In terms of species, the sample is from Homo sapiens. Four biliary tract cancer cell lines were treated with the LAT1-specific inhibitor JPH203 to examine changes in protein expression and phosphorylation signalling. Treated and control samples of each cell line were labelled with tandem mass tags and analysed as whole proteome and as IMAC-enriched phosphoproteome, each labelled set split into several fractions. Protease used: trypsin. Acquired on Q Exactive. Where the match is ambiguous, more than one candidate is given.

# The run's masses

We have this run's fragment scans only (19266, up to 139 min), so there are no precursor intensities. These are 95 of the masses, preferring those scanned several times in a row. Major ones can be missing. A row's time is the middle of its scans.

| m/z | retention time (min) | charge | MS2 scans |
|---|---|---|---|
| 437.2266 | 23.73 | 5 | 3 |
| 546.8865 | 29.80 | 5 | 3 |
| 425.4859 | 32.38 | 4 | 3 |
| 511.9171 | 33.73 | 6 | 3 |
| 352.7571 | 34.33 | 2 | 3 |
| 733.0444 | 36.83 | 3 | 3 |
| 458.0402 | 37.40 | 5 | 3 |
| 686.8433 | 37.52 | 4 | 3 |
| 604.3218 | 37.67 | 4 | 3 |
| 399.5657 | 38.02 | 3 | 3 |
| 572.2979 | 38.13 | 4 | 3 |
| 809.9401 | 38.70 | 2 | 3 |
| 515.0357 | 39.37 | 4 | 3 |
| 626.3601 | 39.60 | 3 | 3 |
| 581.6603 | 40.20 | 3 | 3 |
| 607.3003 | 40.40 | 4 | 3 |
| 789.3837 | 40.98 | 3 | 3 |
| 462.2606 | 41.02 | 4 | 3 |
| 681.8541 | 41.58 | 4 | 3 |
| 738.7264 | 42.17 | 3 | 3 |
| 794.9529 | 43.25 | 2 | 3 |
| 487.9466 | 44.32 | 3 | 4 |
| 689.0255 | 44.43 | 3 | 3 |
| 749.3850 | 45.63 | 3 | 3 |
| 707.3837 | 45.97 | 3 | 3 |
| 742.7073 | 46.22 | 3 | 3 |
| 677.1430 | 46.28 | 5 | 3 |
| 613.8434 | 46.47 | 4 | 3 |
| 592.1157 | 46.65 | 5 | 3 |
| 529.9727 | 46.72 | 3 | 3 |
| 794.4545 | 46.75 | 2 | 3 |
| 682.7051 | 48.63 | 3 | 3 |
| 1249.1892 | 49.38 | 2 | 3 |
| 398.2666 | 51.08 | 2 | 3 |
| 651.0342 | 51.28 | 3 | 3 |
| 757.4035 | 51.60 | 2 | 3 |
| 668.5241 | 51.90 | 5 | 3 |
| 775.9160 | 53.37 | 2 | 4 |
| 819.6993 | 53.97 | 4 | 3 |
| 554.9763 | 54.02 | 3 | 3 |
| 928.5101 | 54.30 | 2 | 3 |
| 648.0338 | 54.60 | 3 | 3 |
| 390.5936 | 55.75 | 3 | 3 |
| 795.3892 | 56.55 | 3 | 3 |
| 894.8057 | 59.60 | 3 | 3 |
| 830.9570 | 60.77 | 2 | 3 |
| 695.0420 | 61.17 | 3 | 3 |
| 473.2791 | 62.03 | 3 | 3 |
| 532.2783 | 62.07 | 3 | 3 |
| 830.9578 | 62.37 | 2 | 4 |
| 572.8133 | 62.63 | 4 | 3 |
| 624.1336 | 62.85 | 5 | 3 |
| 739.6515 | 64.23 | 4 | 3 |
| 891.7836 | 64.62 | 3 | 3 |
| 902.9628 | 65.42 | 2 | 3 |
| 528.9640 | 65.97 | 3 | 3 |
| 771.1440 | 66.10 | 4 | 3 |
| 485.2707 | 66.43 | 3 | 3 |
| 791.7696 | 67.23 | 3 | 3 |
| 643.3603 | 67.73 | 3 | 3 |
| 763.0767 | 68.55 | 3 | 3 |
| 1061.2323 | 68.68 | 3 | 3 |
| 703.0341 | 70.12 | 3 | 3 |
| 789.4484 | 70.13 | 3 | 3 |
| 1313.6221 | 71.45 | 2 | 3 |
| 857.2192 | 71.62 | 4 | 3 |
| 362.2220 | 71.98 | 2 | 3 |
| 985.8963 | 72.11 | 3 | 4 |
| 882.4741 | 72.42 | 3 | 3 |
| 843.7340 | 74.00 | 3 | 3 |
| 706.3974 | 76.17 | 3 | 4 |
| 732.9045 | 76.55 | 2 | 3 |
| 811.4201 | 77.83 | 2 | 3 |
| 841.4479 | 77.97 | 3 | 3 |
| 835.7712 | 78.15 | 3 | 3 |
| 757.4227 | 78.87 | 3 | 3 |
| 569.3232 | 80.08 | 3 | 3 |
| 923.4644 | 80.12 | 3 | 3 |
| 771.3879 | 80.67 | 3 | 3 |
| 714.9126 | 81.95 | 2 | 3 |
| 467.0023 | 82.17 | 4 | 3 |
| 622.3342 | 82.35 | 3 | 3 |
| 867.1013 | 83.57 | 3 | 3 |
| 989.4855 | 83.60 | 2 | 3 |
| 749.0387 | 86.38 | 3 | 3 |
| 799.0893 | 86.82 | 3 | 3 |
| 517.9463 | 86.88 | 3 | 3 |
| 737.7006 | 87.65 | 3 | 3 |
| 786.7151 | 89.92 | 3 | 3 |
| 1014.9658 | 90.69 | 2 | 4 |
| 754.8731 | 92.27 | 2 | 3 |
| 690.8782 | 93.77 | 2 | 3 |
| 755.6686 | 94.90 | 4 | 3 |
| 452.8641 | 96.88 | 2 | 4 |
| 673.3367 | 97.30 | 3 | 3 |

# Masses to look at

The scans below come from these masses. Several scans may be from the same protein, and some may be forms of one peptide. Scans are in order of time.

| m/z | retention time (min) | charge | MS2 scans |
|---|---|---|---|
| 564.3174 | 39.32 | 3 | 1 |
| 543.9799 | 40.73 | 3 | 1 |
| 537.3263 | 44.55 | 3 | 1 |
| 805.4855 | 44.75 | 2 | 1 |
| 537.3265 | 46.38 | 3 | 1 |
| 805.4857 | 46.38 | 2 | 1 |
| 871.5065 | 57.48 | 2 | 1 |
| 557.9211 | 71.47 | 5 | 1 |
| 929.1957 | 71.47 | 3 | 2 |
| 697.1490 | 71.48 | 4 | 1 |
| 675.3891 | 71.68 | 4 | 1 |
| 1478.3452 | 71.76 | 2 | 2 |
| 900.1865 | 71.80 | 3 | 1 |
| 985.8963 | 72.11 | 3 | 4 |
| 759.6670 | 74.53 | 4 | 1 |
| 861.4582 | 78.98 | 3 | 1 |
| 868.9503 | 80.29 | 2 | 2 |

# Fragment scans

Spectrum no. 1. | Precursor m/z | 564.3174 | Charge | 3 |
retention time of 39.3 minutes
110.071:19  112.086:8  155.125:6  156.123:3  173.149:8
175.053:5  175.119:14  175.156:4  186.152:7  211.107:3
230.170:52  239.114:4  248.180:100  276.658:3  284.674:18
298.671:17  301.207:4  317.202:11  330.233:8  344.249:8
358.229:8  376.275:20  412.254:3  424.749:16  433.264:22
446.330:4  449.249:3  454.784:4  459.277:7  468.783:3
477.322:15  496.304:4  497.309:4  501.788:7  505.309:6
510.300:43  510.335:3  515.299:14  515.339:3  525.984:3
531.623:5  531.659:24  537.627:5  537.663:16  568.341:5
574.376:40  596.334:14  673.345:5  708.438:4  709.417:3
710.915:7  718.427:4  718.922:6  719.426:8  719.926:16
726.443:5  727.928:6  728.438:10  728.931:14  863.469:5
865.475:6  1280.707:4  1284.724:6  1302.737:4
Ions assigned: imm. H = 110.071, imm. R-NH3 = 112.086, tag ion = 230.170, b3^2+ = 298.671, a1 = 330.233, b1 = 358.229, y1 = 376.275, b5-NH3^2+ = 424.749, b5^2+ = 433.264, b2 = 459.277, b6^2+ = 468.783, y2 = 477.322, b7-H3PO4^2+ = 510.300, precursor-H3PO4^3+ = 531.659, a3 = 568.341, y3 = 574.376, b3 = 596.334, b4 = 709.417
Possible identities:
- [+229.1629]-QTHLRAT[+79.9663]PTK[+229.1629]: 0.99

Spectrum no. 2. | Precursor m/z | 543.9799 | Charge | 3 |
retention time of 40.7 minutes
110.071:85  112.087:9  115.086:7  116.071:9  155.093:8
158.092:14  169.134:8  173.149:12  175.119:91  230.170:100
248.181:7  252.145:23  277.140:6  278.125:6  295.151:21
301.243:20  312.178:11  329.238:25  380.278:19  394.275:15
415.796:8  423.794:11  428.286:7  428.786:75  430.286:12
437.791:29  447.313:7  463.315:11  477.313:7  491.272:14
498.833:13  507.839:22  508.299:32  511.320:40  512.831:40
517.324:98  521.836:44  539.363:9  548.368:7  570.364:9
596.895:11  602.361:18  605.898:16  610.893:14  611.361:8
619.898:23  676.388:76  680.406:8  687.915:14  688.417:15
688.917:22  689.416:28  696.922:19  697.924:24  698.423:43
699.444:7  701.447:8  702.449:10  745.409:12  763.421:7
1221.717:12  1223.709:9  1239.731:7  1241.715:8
Ions assigned: imm. H = 110.071, imm. R-NH3 = 112.087, y1-NH3 = 158.092, y1 = 175.119, tag ion = 230.170, y2-NH3 = 295.151, a1 = 301.243, y2 = 312.178, b1 = 329.238, b3^2+ = 394.275, b4-H3PO4^2+ = 428.786, b2 = 430.286, b5-H3PO4^2+ = 477.313, y4-NH3 = 491.272, y4 = 508.299, precursor-H3PO4^3+ = 511.320, b6-H3PO4^2+ = 512.831, y9-H3PO4^2+ = 602.361, b8-H3PO4^2+ = 610.893, y6 = 676.388, y7-H3PO4 = 745.409
Possible identities:
- [+229.1629]-VTK[+229.1629]S[+79.9663]PAPVHR: 0.99

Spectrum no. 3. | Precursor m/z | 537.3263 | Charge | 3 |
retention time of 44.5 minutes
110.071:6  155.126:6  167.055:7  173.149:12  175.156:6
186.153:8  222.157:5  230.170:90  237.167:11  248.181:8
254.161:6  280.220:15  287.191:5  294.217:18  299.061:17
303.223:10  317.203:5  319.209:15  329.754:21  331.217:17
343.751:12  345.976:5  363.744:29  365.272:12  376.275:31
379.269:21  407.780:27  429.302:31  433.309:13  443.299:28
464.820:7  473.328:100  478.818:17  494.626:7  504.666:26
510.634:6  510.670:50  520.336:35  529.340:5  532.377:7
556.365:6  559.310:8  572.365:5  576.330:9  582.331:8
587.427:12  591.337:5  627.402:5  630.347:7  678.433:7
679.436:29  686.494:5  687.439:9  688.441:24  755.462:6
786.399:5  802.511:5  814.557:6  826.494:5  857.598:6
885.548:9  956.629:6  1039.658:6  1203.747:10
Ions assigned: tag ion = 230.170, y2^2+ = 237.167, b1^2+ = 294.217, b2^2+ = 343.751, y1 = 376.275, b3^2+ = 379.269, b4^2+ = 407.780, b5^2+ = 443.299, y2 = 473.328, b6^2+ = 478.818, precursor-H3PO4^3+ = 504.666, b7-H3PO4^2+ = 520.336, y3-H3PO4 = 556.365, b1 = 587.427, y4-H3PO4 = 627.402, b2 = 686.494, y6-H3PO4 = 755.462, b4 = 814.557, y7-H3PO4 = 826.494, b6 = 956.629, b7-H3PO4 = 1039.658
Possible identities:
- [+229.1629]-K[+229.1629]VAGAAT[+79.9663]PK[+229.1629]: 0.99

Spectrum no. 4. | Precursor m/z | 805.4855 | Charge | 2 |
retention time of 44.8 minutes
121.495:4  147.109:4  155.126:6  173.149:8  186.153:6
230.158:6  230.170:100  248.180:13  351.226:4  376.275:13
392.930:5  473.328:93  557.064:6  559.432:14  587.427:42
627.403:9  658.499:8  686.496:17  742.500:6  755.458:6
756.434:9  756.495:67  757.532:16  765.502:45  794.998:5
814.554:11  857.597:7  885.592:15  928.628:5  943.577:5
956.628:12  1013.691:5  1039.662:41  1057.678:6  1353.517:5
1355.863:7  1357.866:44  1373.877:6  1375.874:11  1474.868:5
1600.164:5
The same neutral mass as scan 3, in a different charge state and at about the same time. Recurring here: scan 3's b1, b2, b4, b6, y1 and y2.
Ions assigned: tag ion = 230.170, y1 = 376.275, y2 = 473.328, a1 = 559.432, b1 = 587.427, y4-H3PO4 = 627.403, a2 = 658.499, b2 = 686.496, y6-H3PO4 = 755.458, precursor-H3PO4^2+ = 756.495, b3 = 757.532, b4 = 814.554, a5 = 857.597, b5 = 885.592, a6 = 928.628, b6 = 956.628, b7-H3PO4 = 1039.662
Possible identities:
- [+229.1629]-K[+229.1629]VAGAAT[+79.9663]PK[+229.1629]: 0.99

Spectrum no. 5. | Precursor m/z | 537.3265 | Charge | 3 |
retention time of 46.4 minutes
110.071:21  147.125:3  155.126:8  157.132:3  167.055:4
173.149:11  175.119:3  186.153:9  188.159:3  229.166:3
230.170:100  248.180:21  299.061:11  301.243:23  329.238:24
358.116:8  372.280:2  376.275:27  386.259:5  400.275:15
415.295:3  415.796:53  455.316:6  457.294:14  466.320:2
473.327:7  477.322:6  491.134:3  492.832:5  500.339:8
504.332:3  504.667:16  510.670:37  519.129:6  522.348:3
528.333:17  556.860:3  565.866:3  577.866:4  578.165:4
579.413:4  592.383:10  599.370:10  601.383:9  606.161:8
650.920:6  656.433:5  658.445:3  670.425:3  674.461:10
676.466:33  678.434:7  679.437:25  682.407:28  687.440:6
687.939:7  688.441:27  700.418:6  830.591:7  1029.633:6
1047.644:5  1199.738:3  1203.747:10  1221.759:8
Ions assigned: tag ion = 230.170, a1 = 301.243, b1 = 329.238, a2 = 372.280, y1 = 376.275, b2 = 400.275, y3^2+ = 415.796, b3 = 457.294, y5-H3PO4^2+ = 492.832, a4 = 500.339, precursor-H3PO4^3+ = 504.667, b4 = 528.333, y7-H3PO4^2+ = 556.860, y8-H3PO4^2+ = 592.383, b5 = 599.370, b6-H3PO4 = 682.407, y3 = 830.591
Possible identities:
- [+229.1629]-VAGAAT[+79.9663]PK[+229.1629]K[+229.1629]: 0.99

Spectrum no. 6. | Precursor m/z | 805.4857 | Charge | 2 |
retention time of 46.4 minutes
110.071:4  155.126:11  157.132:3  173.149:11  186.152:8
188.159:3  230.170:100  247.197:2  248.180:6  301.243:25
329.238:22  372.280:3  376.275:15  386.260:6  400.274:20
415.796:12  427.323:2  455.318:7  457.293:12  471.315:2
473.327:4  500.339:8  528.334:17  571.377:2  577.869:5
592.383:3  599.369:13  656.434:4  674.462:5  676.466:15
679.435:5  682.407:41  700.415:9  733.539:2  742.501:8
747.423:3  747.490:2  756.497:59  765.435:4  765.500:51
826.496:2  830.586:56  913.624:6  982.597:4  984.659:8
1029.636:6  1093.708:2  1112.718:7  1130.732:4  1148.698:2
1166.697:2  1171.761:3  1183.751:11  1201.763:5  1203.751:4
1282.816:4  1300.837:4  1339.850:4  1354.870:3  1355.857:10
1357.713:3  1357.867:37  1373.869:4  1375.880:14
The same neutral mass as scan 5, in a different charge state and at about the same time. Shared peaks include scan 5's b1, b2, b3, b4, b5, y1 and y3.
Ions assigned: tag ion = 230.170, a1 = 301.243, b1 = 329.238, a2 = 372.280, y1 = 376.275, b2 = 400.274, int. PK[+229.1629]-CO = 427.323, int. PK[+229.1629] = 455.318, b3 = 457.293, a4 = 500.339, b4 = 528.334, a5 = 571.377, y8-H3PO4^2+ = 592.383, b5 = 599.369, b6-H3PO4 = 682.407, y2 = 733.539, precursor-H3PO4^2+ = 756.497, y3 = 830.586, y4-H3PO4 = 913.624, y5-H3PO4 = 984.659, y7-H3PO4 = 1112.718, y8-H3PO4 = 1183.751
Possible identities:
- [+229.1629]-VAGAAT[+79.9663]PK[+229.1629]K[+229.1629]: 0.99

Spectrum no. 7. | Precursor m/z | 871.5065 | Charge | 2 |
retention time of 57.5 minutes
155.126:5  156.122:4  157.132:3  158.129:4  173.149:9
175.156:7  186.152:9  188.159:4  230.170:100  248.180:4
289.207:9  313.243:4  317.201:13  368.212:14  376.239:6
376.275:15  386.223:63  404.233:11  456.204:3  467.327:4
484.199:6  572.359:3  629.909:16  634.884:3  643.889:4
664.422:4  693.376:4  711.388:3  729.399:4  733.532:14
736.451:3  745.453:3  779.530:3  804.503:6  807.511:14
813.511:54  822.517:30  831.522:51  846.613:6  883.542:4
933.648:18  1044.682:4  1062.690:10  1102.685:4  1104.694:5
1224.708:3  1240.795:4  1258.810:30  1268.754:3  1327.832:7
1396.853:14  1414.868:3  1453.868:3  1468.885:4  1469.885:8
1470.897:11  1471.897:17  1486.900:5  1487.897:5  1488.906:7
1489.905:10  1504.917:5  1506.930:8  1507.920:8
Ions assigned: tag ion = 230.170, a1 = 289.207, b1 = 317.201, y1 = 376.275, b2-H3PO4 = 386.223, a2 = 456.204, y4^2+ = 467.327, b2 = 484.199, y7^2+ = 629.909, b8-H3PO4^2+ = 634.884, y8-H3PO4^2+ = 664.422, b5-H3PO4 = 711.388, y2 = 733.532, precursor-H3PO4^2+ = 822.517, y3 = 846.613, int. PVESLK[+229.1629] = 883.542, y4 = 933.648, y5-H2O = 1044.682, y5 = 1062.690, y7-H2O = 1240.795, y7 = 1258.810, b8-H3PO4 = 1268.754, y8-H3PO4 = 1327.832
Possible identities:
- [+229.1629]-SS[+79.9663]PVESLK[+229.1629]K[+229.1629]: 0.99

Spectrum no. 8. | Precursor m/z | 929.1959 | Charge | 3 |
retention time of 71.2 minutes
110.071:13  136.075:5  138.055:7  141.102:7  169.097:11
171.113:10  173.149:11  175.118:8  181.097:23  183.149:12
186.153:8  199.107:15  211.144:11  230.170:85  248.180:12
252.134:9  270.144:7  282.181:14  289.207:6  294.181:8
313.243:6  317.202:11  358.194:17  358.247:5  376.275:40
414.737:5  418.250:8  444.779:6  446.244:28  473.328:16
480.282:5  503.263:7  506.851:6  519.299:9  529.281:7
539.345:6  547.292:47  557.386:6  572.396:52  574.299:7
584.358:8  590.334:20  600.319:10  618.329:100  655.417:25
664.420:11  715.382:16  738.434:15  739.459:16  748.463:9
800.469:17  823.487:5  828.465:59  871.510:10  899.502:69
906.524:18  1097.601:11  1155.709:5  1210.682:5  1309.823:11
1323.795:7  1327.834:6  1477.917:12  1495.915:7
Ions assigned: int. AP-CO = 141.102, int. AP = 169.097, int. PT-CO = 171.113, int. PT-H2O = 181.097, int. PL-CO = 183.149, int. PT = 199.107, int. PL = 211.144, tag ion = 230.170, int. TAP-H2O = 252.134, int. TAP = 270.144, int. APL = 282.181, a1 = 289.207, b1 = 317.202, y1 = 376.275, a2 = 418.250, b2 = 446.244, int. PLAPT = 480.282, y5-H3PO4^2+ = 506.851, a3 = 519.299, b3-H2O = 529.281, b3 = 547.292, y3 = 572.396, a4 = 590.334, b4-H2O = 600.319, b4 = 618.329, y8-H3PO4^2+ = 655.417, b5 = 715.382, y10-H3PO4^2+ = 739.459, a6 = 800.469, int. PAPAEK[+229.1629] = 823.487, b6 = 828.465, a7 = 871.510, b7 = 899.502, b9 = 1097.601, b10 = 1210.682, y8-H3PO4 = 1309.823, y10-H3PO4 = 1477.917
Possible identities:
- [+229.1629]-SETAPLAPTIPAPAEK[+229.1629]T[+79.9663]PVK[+229.1629]: 0.99

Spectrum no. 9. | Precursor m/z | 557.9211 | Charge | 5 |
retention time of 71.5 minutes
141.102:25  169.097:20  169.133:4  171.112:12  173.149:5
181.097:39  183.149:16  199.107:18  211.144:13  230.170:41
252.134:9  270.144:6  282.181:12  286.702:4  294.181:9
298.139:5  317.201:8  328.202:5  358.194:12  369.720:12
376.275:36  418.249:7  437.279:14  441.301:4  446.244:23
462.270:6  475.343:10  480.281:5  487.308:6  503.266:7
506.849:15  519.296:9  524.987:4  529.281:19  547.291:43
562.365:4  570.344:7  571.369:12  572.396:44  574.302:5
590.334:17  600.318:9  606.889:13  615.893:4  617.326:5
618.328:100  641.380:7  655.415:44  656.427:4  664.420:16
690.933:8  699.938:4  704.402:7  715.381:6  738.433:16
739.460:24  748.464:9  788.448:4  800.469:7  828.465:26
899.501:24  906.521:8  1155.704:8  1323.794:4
Same neutral mass as scan 8, in a different charge state and at about the same time. Shared peaks include scan 8's b2, b3, b4, b5, b6, b7, y1 and y3.
Ions assigned: int. AP-CO = 141.102, int. AP = 169.097, int. PT-CO = 171.112, int. PT-H2O = 181.097, int. PL-CO = 183.149, int. PT = 199.107, int. PL = 211.144, tag ion = 230.170, int. TAP-H2O = 252.134, int. TAP = 270.144, int. APL = 282.181, y3^2+ = 286.702, int. PAE = 298.139, b1 = 317.201, y1 = 376.275, a2 = 418.249, b2 = 446.244, y2 = 475.343, int. PLAPT = 480.281, int. EK[+229.1629] = 487.308, y5-H3PO4^2+ = 506.849, a3 = 519.296, b3-H2O = 529.281, b3 = 547.291, y6-H3PO4^2+ = 571.369, y3 = 572.396, a4 = 590.334, b4-H2O = 600.318, y7-H3PO4^2+ = 606.889, b4 = 618.328, y8-H3PO4^2+ = 655.415, y9-H3PO4^2+ = 690.933, y8^2+ = 704.402, b5 = 715.381, y10-H3PO4^2+ = 739.460, y10^2+ = 788.448, a6 = 800.469, b6 = 828.465, b7 = 899.501
Possible identities:
- [+229.1629]-SETAPLAPTIPAPAEK[+229.1629]T[+79.9663]PVK[+229.1629]: 0.99

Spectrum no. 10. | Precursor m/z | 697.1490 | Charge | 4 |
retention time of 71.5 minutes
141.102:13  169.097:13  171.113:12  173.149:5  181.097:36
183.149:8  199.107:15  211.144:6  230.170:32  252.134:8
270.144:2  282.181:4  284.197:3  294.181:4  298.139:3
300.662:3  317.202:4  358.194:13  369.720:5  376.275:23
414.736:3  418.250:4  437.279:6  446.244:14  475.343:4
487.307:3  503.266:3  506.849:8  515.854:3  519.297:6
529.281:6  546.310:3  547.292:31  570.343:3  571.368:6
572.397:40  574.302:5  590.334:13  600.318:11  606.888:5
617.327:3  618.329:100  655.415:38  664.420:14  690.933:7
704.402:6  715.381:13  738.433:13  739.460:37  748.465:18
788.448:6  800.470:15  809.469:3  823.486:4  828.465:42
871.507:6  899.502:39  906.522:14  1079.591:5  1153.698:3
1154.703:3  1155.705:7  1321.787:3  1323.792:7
Same neutral mass as scan 8, in a different charge state and at about the same time. Recurring here: scan 8's b2, b3, b4, b5, b6, b7, y1 and y3.
Ions assigned: int. AP-CO = 141.102, int. AP = 169.097, int. PT-CO = 171.113, int. PT-H2O = 181.097, int. PL-CO = 183.149, int. PT = 199.107, int. PL = 211.144, tag ion = 230.170, int. TAP-H2O = 252.134, int. TAP = 270.144, int. APL = 282.181, int. PAE = 298.139, b1 = 317.202, y1 = 376.275, a2 = 418.250, b2 = 446.244, y2 = 475.343, int. EK[+229.1629] = 487.307, y5-H3PO4^2+ = 506.849, a3 = 519.297, b3-H2O = 529.281, b3 = 547.292, y6-H3PO4^2+ = 571.368, y3 = 572.397, a4 = 590.334, b4-H2O = 600.318, y7-H3PO4^2+ = 606.888, b4 = 618.329, y8-H3PO4^2+ = 655.415, y9-H3PO4^2+ = 690.933, y8^2+ = 704.402, b5 = 715.381, y10-H3PO4^2+ = 739.460, y10^2+ = 788.448, a6 = 800.470, int. PAPAEK[+229.1629] = 823.486, b6 = 828.465, a7 = 871.507, b7 = 899.502, b9-H2O = 1079.591
Possible identities:
- [+229.1629]-SETAPLAPTIPAPAEK[+229.1629]T[+79.9663]PVK[+229.1629]: 0.99

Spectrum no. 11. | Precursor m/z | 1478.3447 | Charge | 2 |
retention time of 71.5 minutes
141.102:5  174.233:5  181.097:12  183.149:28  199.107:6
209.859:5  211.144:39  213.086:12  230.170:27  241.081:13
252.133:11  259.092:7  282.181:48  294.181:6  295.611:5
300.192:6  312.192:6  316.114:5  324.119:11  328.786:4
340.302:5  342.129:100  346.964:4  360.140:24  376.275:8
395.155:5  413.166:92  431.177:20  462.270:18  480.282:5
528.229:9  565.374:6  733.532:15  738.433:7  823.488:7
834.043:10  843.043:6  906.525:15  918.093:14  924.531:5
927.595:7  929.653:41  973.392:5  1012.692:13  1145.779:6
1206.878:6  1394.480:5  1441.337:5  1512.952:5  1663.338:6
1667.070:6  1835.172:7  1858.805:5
Ions assigned: int. PT-H2O = 181.097, int. PL-CO = 183.149, int. PT = 199.107, int. PL = 211.144, tag ion = 230.170, b2-H2O = 241.081, b2 = 259.092, int. APL = 282.181, int. PTI-H2O = 294.181, int. PTI = 312.192, b3-H2O = 342.129, b3 = 360.140, y1 = 376.275, b4-H2O = 413.166, b4 = 431.177, int. PLAPT = 480.282, b5 = 528.229, y2 = 733.532, int. PAPAEK[+229.1629] = 823.488, y11-H3PO4^2+ = 918.093, y4 = 929.653, y5-H3PO4 = 1012.692, y9-H3PO4 = 1667.070, y11-H3PO4 = 1835.172
Possible identities:
- [+42.0106]-SETAPLAPTIPAPAEK[+229.1629]T[+79.9663]PVK[+229.1629]K[+229.1629]: 0.99

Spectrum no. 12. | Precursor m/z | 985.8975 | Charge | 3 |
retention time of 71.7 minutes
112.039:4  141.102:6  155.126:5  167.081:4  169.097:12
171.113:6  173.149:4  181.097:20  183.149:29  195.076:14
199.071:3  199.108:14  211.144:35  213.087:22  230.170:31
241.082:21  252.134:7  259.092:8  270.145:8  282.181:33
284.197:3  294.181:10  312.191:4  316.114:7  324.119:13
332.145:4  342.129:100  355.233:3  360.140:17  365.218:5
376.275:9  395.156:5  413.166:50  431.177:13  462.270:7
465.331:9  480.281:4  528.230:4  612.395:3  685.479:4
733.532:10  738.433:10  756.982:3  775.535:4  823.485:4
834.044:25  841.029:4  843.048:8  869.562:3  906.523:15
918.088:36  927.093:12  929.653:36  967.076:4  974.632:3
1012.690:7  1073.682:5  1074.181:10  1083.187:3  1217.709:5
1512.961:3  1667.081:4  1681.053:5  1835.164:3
The same neutral mass as scan 11, at another charge and at about the same time. Shared peaks include that scan's b2, b3, b4, b5, y1, y2 and y4.
Ions assigned: int. AP-CO = 141.102, int. AP = 169.097, int. PT-CO = 171.113, int. PT-H2O = 181.097, int. PL-CO = 183.149, int. PT = 199.108, int. PL = 211.144, tag ion = 230.170, b2-H2O = 241.082, int. TAP-H2O = 252.134, b2 = 259.092, int. TAP = 270.145, int. APL = 282.181, int. PTI-H2O = 294.181, int. PTI = 312.191, a3 = 332.145, b3-H2O = 342.129, b3 = 360.140, y1 = 376.275, b4-H2O = 413.166, b4 = 431.177, y4^2+ = 465.331, int. PLAPT = 480.281, b5 = 528.230, y6-H3PO4^2+ = 685.479, y2 = 733.532, int. PAPAEK[+229.1629] = 823.485, y9-H3PO4^2+ = 834.044, y10-H3PO4^2+ = 869.562, y11-H3PO4^2+ = 918.088, y4 = 929.653, y11^2+ = 967.076, y12-H3PO4^2+ = 974.632, y5-H3PO4 = 1012.690, y14-H3PO4^2+ = 1073.682, y14-H3PO4^2+ iso1 = 1074.181, y9-H3PO4 = 1667.081, y11-H3PO4 = 1835.164
Possible identities:
- [+42.0106]-SETAPLAPTIPAPAEK[+229.1629]T[+79.9663]PVK[+229.1629]K[+229.1629]: 0.99

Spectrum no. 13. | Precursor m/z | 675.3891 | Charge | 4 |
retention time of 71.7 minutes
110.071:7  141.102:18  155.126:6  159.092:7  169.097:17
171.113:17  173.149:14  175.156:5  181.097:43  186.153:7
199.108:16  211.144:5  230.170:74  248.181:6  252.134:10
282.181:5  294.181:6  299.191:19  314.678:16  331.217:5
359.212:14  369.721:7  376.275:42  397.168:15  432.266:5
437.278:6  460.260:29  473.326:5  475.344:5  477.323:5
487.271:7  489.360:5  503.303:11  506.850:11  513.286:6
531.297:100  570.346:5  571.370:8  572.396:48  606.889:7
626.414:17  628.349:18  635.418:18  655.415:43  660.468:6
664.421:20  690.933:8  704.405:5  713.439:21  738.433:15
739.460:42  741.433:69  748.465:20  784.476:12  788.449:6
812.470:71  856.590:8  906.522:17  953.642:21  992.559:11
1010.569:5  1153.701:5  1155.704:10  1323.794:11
Against scan 8, this peptide measures about 87.04 Da lighter. The peaks in common include that scan's y1 and y3. Moved by the same mass: scan 8's b2 to 359.212 (b1 here), b3 to 460.260 (b2 here), b4 to 531.297 (b3 here), b5 to 628.349 (b4 here), b6 to 741.433 (b5 here).
Ions assigned: int. AP-CO = 141.102, int. AP = 169.097, int. PT-CO = 171.113, int. PT-H2O = 181.097, int. PT = 199.108, int. PL = 211.144, tag ion = 230.170, int. APL = 282.181, a1 = 331.217, b1 = 359.212, y1 = 376.275, a2 = 432.266, b2 = 460.260, y2 = 475.344, a3 = 503.303, y5-H3PO4^2+ = 506.850, b3-H2O = 513.286, b3 = 531.297, y6-H3PO4^2+ = 571.370, y3 = 572.396, y7-H3PO4^2+ = 606.889, b4 = 628.349, y8-H3PO4^2+ = 655.415, y9-H3PO4^2+ = 690.933, y8^2+ = 704.405, a5 = 713.439, y10-H3PO4^2+ = 739.460, b5 = 741.433, a6 = 784.476, y10^2+ = 788.449, b6 = 812.470, b8-H2O = 992.559, b8 = 1010.569
Possible identities:
- [+229.1629]-ETAPLAPTIPAPAEK[+229.1629]T[+79.9663]PVK[+229.1629]: 0.99

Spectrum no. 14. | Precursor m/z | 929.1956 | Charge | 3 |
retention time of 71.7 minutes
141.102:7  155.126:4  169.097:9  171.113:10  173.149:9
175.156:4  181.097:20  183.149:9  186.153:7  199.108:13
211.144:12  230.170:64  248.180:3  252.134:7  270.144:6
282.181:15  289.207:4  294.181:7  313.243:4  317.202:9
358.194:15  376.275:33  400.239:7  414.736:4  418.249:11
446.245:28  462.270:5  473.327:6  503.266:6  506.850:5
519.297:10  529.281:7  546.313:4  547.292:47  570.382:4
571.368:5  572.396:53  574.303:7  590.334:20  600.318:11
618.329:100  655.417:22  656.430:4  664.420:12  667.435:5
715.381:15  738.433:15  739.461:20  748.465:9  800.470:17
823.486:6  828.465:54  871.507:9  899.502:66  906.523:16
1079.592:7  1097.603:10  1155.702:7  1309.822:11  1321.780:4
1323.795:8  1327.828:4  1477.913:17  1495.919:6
Same precursor as scan 8. Recurring here: scan 8's b3, b4, b5, b6, b7, b9, y1 and y3.
Ions assigned: int. AP-CO = 141.102, int. AP = 169.097, int. PT-CO = 171.113, int. PT-H2O = 181.097, int. PL-CO = 183.149, int. PT = 199.108, int. PL = 211.144, tag ion = 230.170, int. TAP-H2O = 252.134, int. TAP = 270.144, int. APL = 282.181, a1 = 289.207, b1 = 317.202, y1 = 376.275, a2 = 418.249, b2 = 446.245, y5-H3PO4^2+ = 506.850, a3 = 519.297, b3-H2O = 529.281, b3 = 547.292, y6-H3PO4^2+ = 571.368, y3 = 572.396, a4 = 590.334, b4-H2O = 600.318, b4 = 618.329, y8-H3PO4^2+ = 655.417, b5 = 715.381, y10-H3PO4^2+ = 739.461, a6 = 800.470, int. PAPAEK[+229.1629] = 823.486, b6 = 828.465, a7 = 871.507, b7 = 899.502, b9-H2O = 1079.592, b9 = 1097.603, y8-H3PO4 = 1309.822, y10-H3PO4 = 1477.913
Possible identities:
- [+229.1629]-SETAPLAPTIPAPAEK[+229.1629]T[+79.9663]PVK[+229.1629]: 0.99

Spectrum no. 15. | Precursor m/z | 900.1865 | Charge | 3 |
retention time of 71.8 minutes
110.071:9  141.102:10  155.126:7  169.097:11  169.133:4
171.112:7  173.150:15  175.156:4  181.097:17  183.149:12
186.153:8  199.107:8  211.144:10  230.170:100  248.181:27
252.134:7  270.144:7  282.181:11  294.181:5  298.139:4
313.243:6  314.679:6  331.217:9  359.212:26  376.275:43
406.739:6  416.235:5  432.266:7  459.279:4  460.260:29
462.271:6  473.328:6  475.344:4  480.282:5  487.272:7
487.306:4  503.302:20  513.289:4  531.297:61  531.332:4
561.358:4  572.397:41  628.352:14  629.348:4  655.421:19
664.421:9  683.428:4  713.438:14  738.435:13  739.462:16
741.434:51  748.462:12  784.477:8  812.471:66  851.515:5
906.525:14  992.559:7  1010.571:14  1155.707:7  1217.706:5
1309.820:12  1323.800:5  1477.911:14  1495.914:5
Same neutral mass as scan 13, in a different charge state and at about the same time. Recurring here: scan 13's b3, b4, b5, b6, b8, y1, y2 and y3.
Ions assigned: int. AP-CO = 141.102, int. AP = 169.097, int. PT-CO = 171.112, int. PT-H2O = 181.097, int. PL-CO = 183.149, int. PT = 199.107, int. PL = 211.144, tag ion = 230.170, int. TAP-H2O = 252.134, int. TAP = 270.144, int. APL = 282.181, int. PAE = 298.139, a1 = 331.217, b1 = 359.212, y1 = 376.275, a2 = 432.266, b2 = 460.260, y2 = 475.344, int. PLAPT = 480.282, int. EK[+229.1629] = 487.306, a3 = 503.302, b3-H2O = 513.289, b3 = 531.297, y3 = 572.397, b4 = 628.352, y8-H3PO4^2+ = 655.421, a5 = 713.438, y10-H3PO4^2+ = 739.462, b5 = 741.434, a6 = 784.477, b6 = 812.471, b8-H2O = 992.559, b8 = 1010.571, y8-H3PO4 = 1309.820, y10-H3PO4 = 1477.911
Possible identities:
- [+229.1629]-ETAPLAPTIPAPAEK[+229.1629]T[+79.9663]PVK[+229.1629]: 0.99

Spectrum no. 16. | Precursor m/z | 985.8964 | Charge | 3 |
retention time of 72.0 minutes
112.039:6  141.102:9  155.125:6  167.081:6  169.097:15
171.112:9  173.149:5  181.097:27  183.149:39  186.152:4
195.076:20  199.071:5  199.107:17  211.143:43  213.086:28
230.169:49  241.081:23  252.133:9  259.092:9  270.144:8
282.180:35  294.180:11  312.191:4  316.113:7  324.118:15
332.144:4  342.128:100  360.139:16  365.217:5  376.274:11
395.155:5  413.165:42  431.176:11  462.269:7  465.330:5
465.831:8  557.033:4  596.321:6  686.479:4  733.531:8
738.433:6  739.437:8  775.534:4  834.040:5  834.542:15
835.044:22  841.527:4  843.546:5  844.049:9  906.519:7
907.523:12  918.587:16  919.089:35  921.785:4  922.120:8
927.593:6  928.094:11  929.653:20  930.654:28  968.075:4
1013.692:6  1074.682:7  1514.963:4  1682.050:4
The same precursor as scan 12 and at about the same time. The peaks in common include scan 12's b2, b3, b4, y1, y2, y4 and y4^2+.
Ions assigned: tag ion = 230.169, b2-H2O = 241.081, int. TAP-H2O = 252.133, b2 = 259.092, int. TAP = 270.144, int. APL = 282.180, int. PTI-H2O = 294.180, int. PTI = 312.191, a3 = 332.144, b3-H2O = 342.128, b3 = 360.139, y1 = 376.274, b4-H2O = 413.165, b4 = 431.176, y4^2+ = 465.330, y2 = 733.531, y9-H3PO4^2+ = 834.040, y4 = 929.653
Possible identities:
- [+42.0106]-SETAPLAPTIPAPAEK[+229.1629]T[+79.9663]PVK[+229.1629]K[+229.1629]: 0.90

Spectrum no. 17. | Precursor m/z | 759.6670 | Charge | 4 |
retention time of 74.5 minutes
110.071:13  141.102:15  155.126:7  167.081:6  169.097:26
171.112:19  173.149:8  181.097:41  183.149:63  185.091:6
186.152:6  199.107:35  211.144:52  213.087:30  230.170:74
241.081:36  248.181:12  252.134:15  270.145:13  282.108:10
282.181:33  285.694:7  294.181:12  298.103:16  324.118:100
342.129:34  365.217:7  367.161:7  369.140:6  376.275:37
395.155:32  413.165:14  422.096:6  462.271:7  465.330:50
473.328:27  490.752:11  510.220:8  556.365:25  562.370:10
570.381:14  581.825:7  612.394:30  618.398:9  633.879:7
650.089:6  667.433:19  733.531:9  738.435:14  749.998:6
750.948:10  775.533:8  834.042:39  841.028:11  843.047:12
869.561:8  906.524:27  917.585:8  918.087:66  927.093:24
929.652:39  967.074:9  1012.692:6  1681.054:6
Compared with scan 11, this peptide measures about 79.96 Da heavier. Recurring here: scan 11's y1, y2 and y4.
Ions assigned: tag ion = 230.170, b2-H3PO4 = 241.081, int. TAP-H2O = 252.134, int. TAP = 270.145, int. APL = 282.181, b3-H3PO4 = 342.129, y1 = 376.275, b4-H3PO4 = 413.165, b3-H2O = 422.096, y4^2+ = 465.330, b5-H3PO4 = 510.220, y2 = 733.531, y7-H3PO4^2+ = 749.998, y9-H3PO4^2+ = 834.042, y10-H3PO4^2+ = 869.561, y11-H3PO4^2+ = 918.087, y4 = 929.652, y11^2+ = 967.074, y5-H3PO4 = 1012.692
Possible identities:
- [+42.0106]-S[+79.9663]ETAPLAPTIPAPAEK[+229.1629]T[+79.9663]PVK[+229.1629]K[+229.1629]: 0.85
- [+42.0106]-SET[+79.9663]APLAPTIPAPAEK[+229.1629]T[+79.9663]PVK[+229.1629]K[+229.1629]: 0.10
The fragments leave the site open.

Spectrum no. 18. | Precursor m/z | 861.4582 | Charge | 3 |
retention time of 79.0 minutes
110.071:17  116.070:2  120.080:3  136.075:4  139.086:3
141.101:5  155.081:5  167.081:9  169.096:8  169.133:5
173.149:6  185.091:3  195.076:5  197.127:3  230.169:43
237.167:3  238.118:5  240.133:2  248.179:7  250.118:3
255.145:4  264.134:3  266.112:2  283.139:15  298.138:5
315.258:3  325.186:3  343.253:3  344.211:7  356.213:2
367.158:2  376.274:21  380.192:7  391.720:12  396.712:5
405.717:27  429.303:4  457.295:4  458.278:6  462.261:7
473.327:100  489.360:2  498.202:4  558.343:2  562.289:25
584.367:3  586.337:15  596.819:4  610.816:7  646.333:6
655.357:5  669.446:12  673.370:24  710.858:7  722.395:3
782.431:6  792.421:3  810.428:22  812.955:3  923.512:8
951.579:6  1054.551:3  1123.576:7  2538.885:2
Ions assigned: imm. H = 110.071, int. PA-CO = 141.101, int. PG = 155.081, int. PA = 169.096, int. PV-CO = 169.133, int. PV = 197.127, tag ion = 230.169, y2^2+ = 237.167, int. PGQ = 283.139, int. PAE = 298.138, int. QPV = 325.186, b1 = 344.211, y1 = 376.274, int. PGQP = 380.192, b5-H2O^2+ = 396.712, b5^2+ = 405.717, a2 = 429.303, b2 = 457.295, b6^2+ = 462.261, y2 = 473.327, a3 = 558.343, b8-H3PO4^2+ = 562.289, b3 = 586.337, b9-H3PO4^2+ = 610.816, b10-H3PO4^2+ = 646.333, b4-H2O = 655.357, y4 = 669.446, b4 = 673.370, b11-H3PO4^2+ = 710.858, a5 = 782.431, b5-H2O = 792.421, b5 = 810.428, b6 = 923.512, y7 = 951.579, b7 = 1054.551, b8-H3PO4 = 1123.576
Possible identities:
- [+229.1629]-NLESHLMS[+79.9663]PAEIPGQPVPK[+229.1629]: 0.90

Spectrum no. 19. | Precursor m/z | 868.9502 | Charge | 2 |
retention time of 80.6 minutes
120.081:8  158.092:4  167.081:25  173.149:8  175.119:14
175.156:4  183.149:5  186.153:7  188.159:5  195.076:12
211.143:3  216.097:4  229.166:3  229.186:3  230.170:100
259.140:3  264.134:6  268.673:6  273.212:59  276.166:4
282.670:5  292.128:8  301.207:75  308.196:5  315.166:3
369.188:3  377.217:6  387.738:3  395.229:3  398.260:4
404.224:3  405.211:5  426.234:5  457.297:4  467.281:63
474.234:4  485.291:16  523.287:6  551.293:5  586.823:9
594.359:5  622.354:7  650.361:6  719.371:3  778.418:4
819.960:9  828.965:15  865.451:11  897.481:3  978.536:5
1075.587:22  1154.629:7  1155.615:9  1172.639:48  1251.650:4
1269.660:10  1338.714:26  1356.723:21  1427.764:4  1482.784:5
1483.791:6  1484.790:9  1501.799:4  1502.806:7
Ions assigned: imm. F = 120.081, y1-NH3 = 158.092, y1 = 175.119, int. PL-CO = 183.149, int. PL = 211.143, int. SQ = 216.097, tag ion = 230.170, y2-NH3 = 259.140, a1 = 273.212, y2 = 276.166, b1 = 301.207, int. PPL = 308.196, int. SQV = 315.166, int. PPLS = 395.229, b2 = 398.260, y3 = 404.224, int. PLSQ = 426.234, b3-H3PO4 = 467.281, int. PPLSQ = 523.287, y4 = 551.293, y10^2+ = 586.823, int. PPLSQV = 622.354, y5 = 650.361, y6 = 778.418, precursor-H3PO4^2+ = 819.960, y7 = 865.451, y8 = 978.536, y9 = 1075.587, y10-H2O = 1154.629, y10-NH3 = 1155.615, y10 = 1172.639, y12-H3PO4 = 1338.714
Possible identities:
- [+229.1629]-APS[+79.9663]PPLSQVFQTR: 0.99

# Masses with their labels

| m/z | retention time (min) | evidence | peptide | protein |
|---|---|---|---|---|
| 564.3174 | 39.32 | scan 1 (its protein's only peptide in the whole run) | [+229.1629]-QTHLRAT[+79.9663]PTK[+229.1629] | ZNF574 (rests on one peptide) |
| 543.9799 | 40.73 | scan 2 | [+229.1629]-VTK[+229.1629]S[+79.9663]PAPVHR | EIF4ENIF1 |
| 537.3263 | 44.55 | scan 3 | [+229.1629]-K[+229.1629]VAGAAT[+79.9663]PK[+229.1629] | H1-3 |
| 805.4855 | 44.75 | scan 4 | [+229.1629]-K[+229.1629]VAGAAT[+79.9663]PK[+229.1629] | H1-3 |
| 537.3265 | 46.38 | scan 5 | [+229.1629]-VAGAAT[+79.9663]PK[+229.1629]K[+229.1629] | H1-3 |
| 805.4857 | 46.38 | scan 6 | [+229.1629]-VAGAAT[+79.9663]PK[+229.1629]K[+229.1629] | H1-3 |
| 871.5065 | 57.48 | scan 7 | [+229.1629]-SS[+79.9663]PVESLK[+229.1629]K[+229.1629] | EIF4ENIF1 |
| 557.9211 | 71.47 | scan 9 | [+229.1629]-SETAPLAPTIPAPAEK[+229.1629]T[+79.9663]PVK[+229.1629] | H1-3 |
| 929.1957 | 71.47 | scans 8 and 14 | [+229.1629]-SETAPLAPTIPAPAEK[+229.1629]T[+79.9663]PVK[+229.1629] | H1-3 |
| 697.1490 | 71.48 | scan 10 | [+229.1629]-SETAPLAPTIPAPAEK[+229.1629]T[+79.9663]PVK[+229.1629] | H1-3 |
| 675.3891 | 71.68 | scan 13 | [+229.1629]-ETAPLAPTIPAPAEK[+229.1629]T[+79.9663]PVK[+229.1629] | H1-3 |
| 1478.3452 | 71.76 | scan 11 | [+42.0106]-SETAPLAPTIPAPAEK[+229.1629]T[+79.9663]PVK[+229.1629]K[+229.1629] | H1-3 |
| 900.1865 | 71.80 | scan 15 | [+229.1629]-ETAPLAPTIPAPAEK[+229.1629]T[+79.9663]PVK[+229.1629] | H1-3 |
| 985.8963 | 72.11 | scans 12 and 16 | [+42.0106]-SETAPLAPTIPAPAEK[+229.1629]T[+79.9663]PVK[+229.1629]K[+229.1629] | H1-3 |
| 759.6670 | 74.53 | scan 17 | [+42.0106]-S[+79.9663]ETAPLAPTIPAPAEK[+229.1629]T[+79.9663]PVK[+229.1629]K[+229.1629] (site uncertain) | H1-3 |
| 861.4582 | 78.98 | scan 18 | [+229.1629]-NLESHLMS[+79.9663]PAEIPGQPVPK[+229.1629] | EIF4ENIF1 |
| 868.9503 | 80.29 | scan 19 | [+229.1629]-APS[+79.9663]PPLSQVFQTR | EIF4ENIF1 |

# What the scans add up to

- Scans 2, 7, 18 and 19: 4 peptides of Eukaryotic translation initiation factor 4E transporter (EIF4ENIF1, Q9NRA8). These scans cover residues 77-85, 506-524, 562-574 and 667-676 of its 985 residues.
- Scans 3, 4, 5, 6, 8, 9, 10, 11, 12, 13, 14, 15, 16 and 17: 5 peptides of Histone H1.3 (H1-3, P16402). These scans cover residues 2-22 and 141-150 of its 221 residues.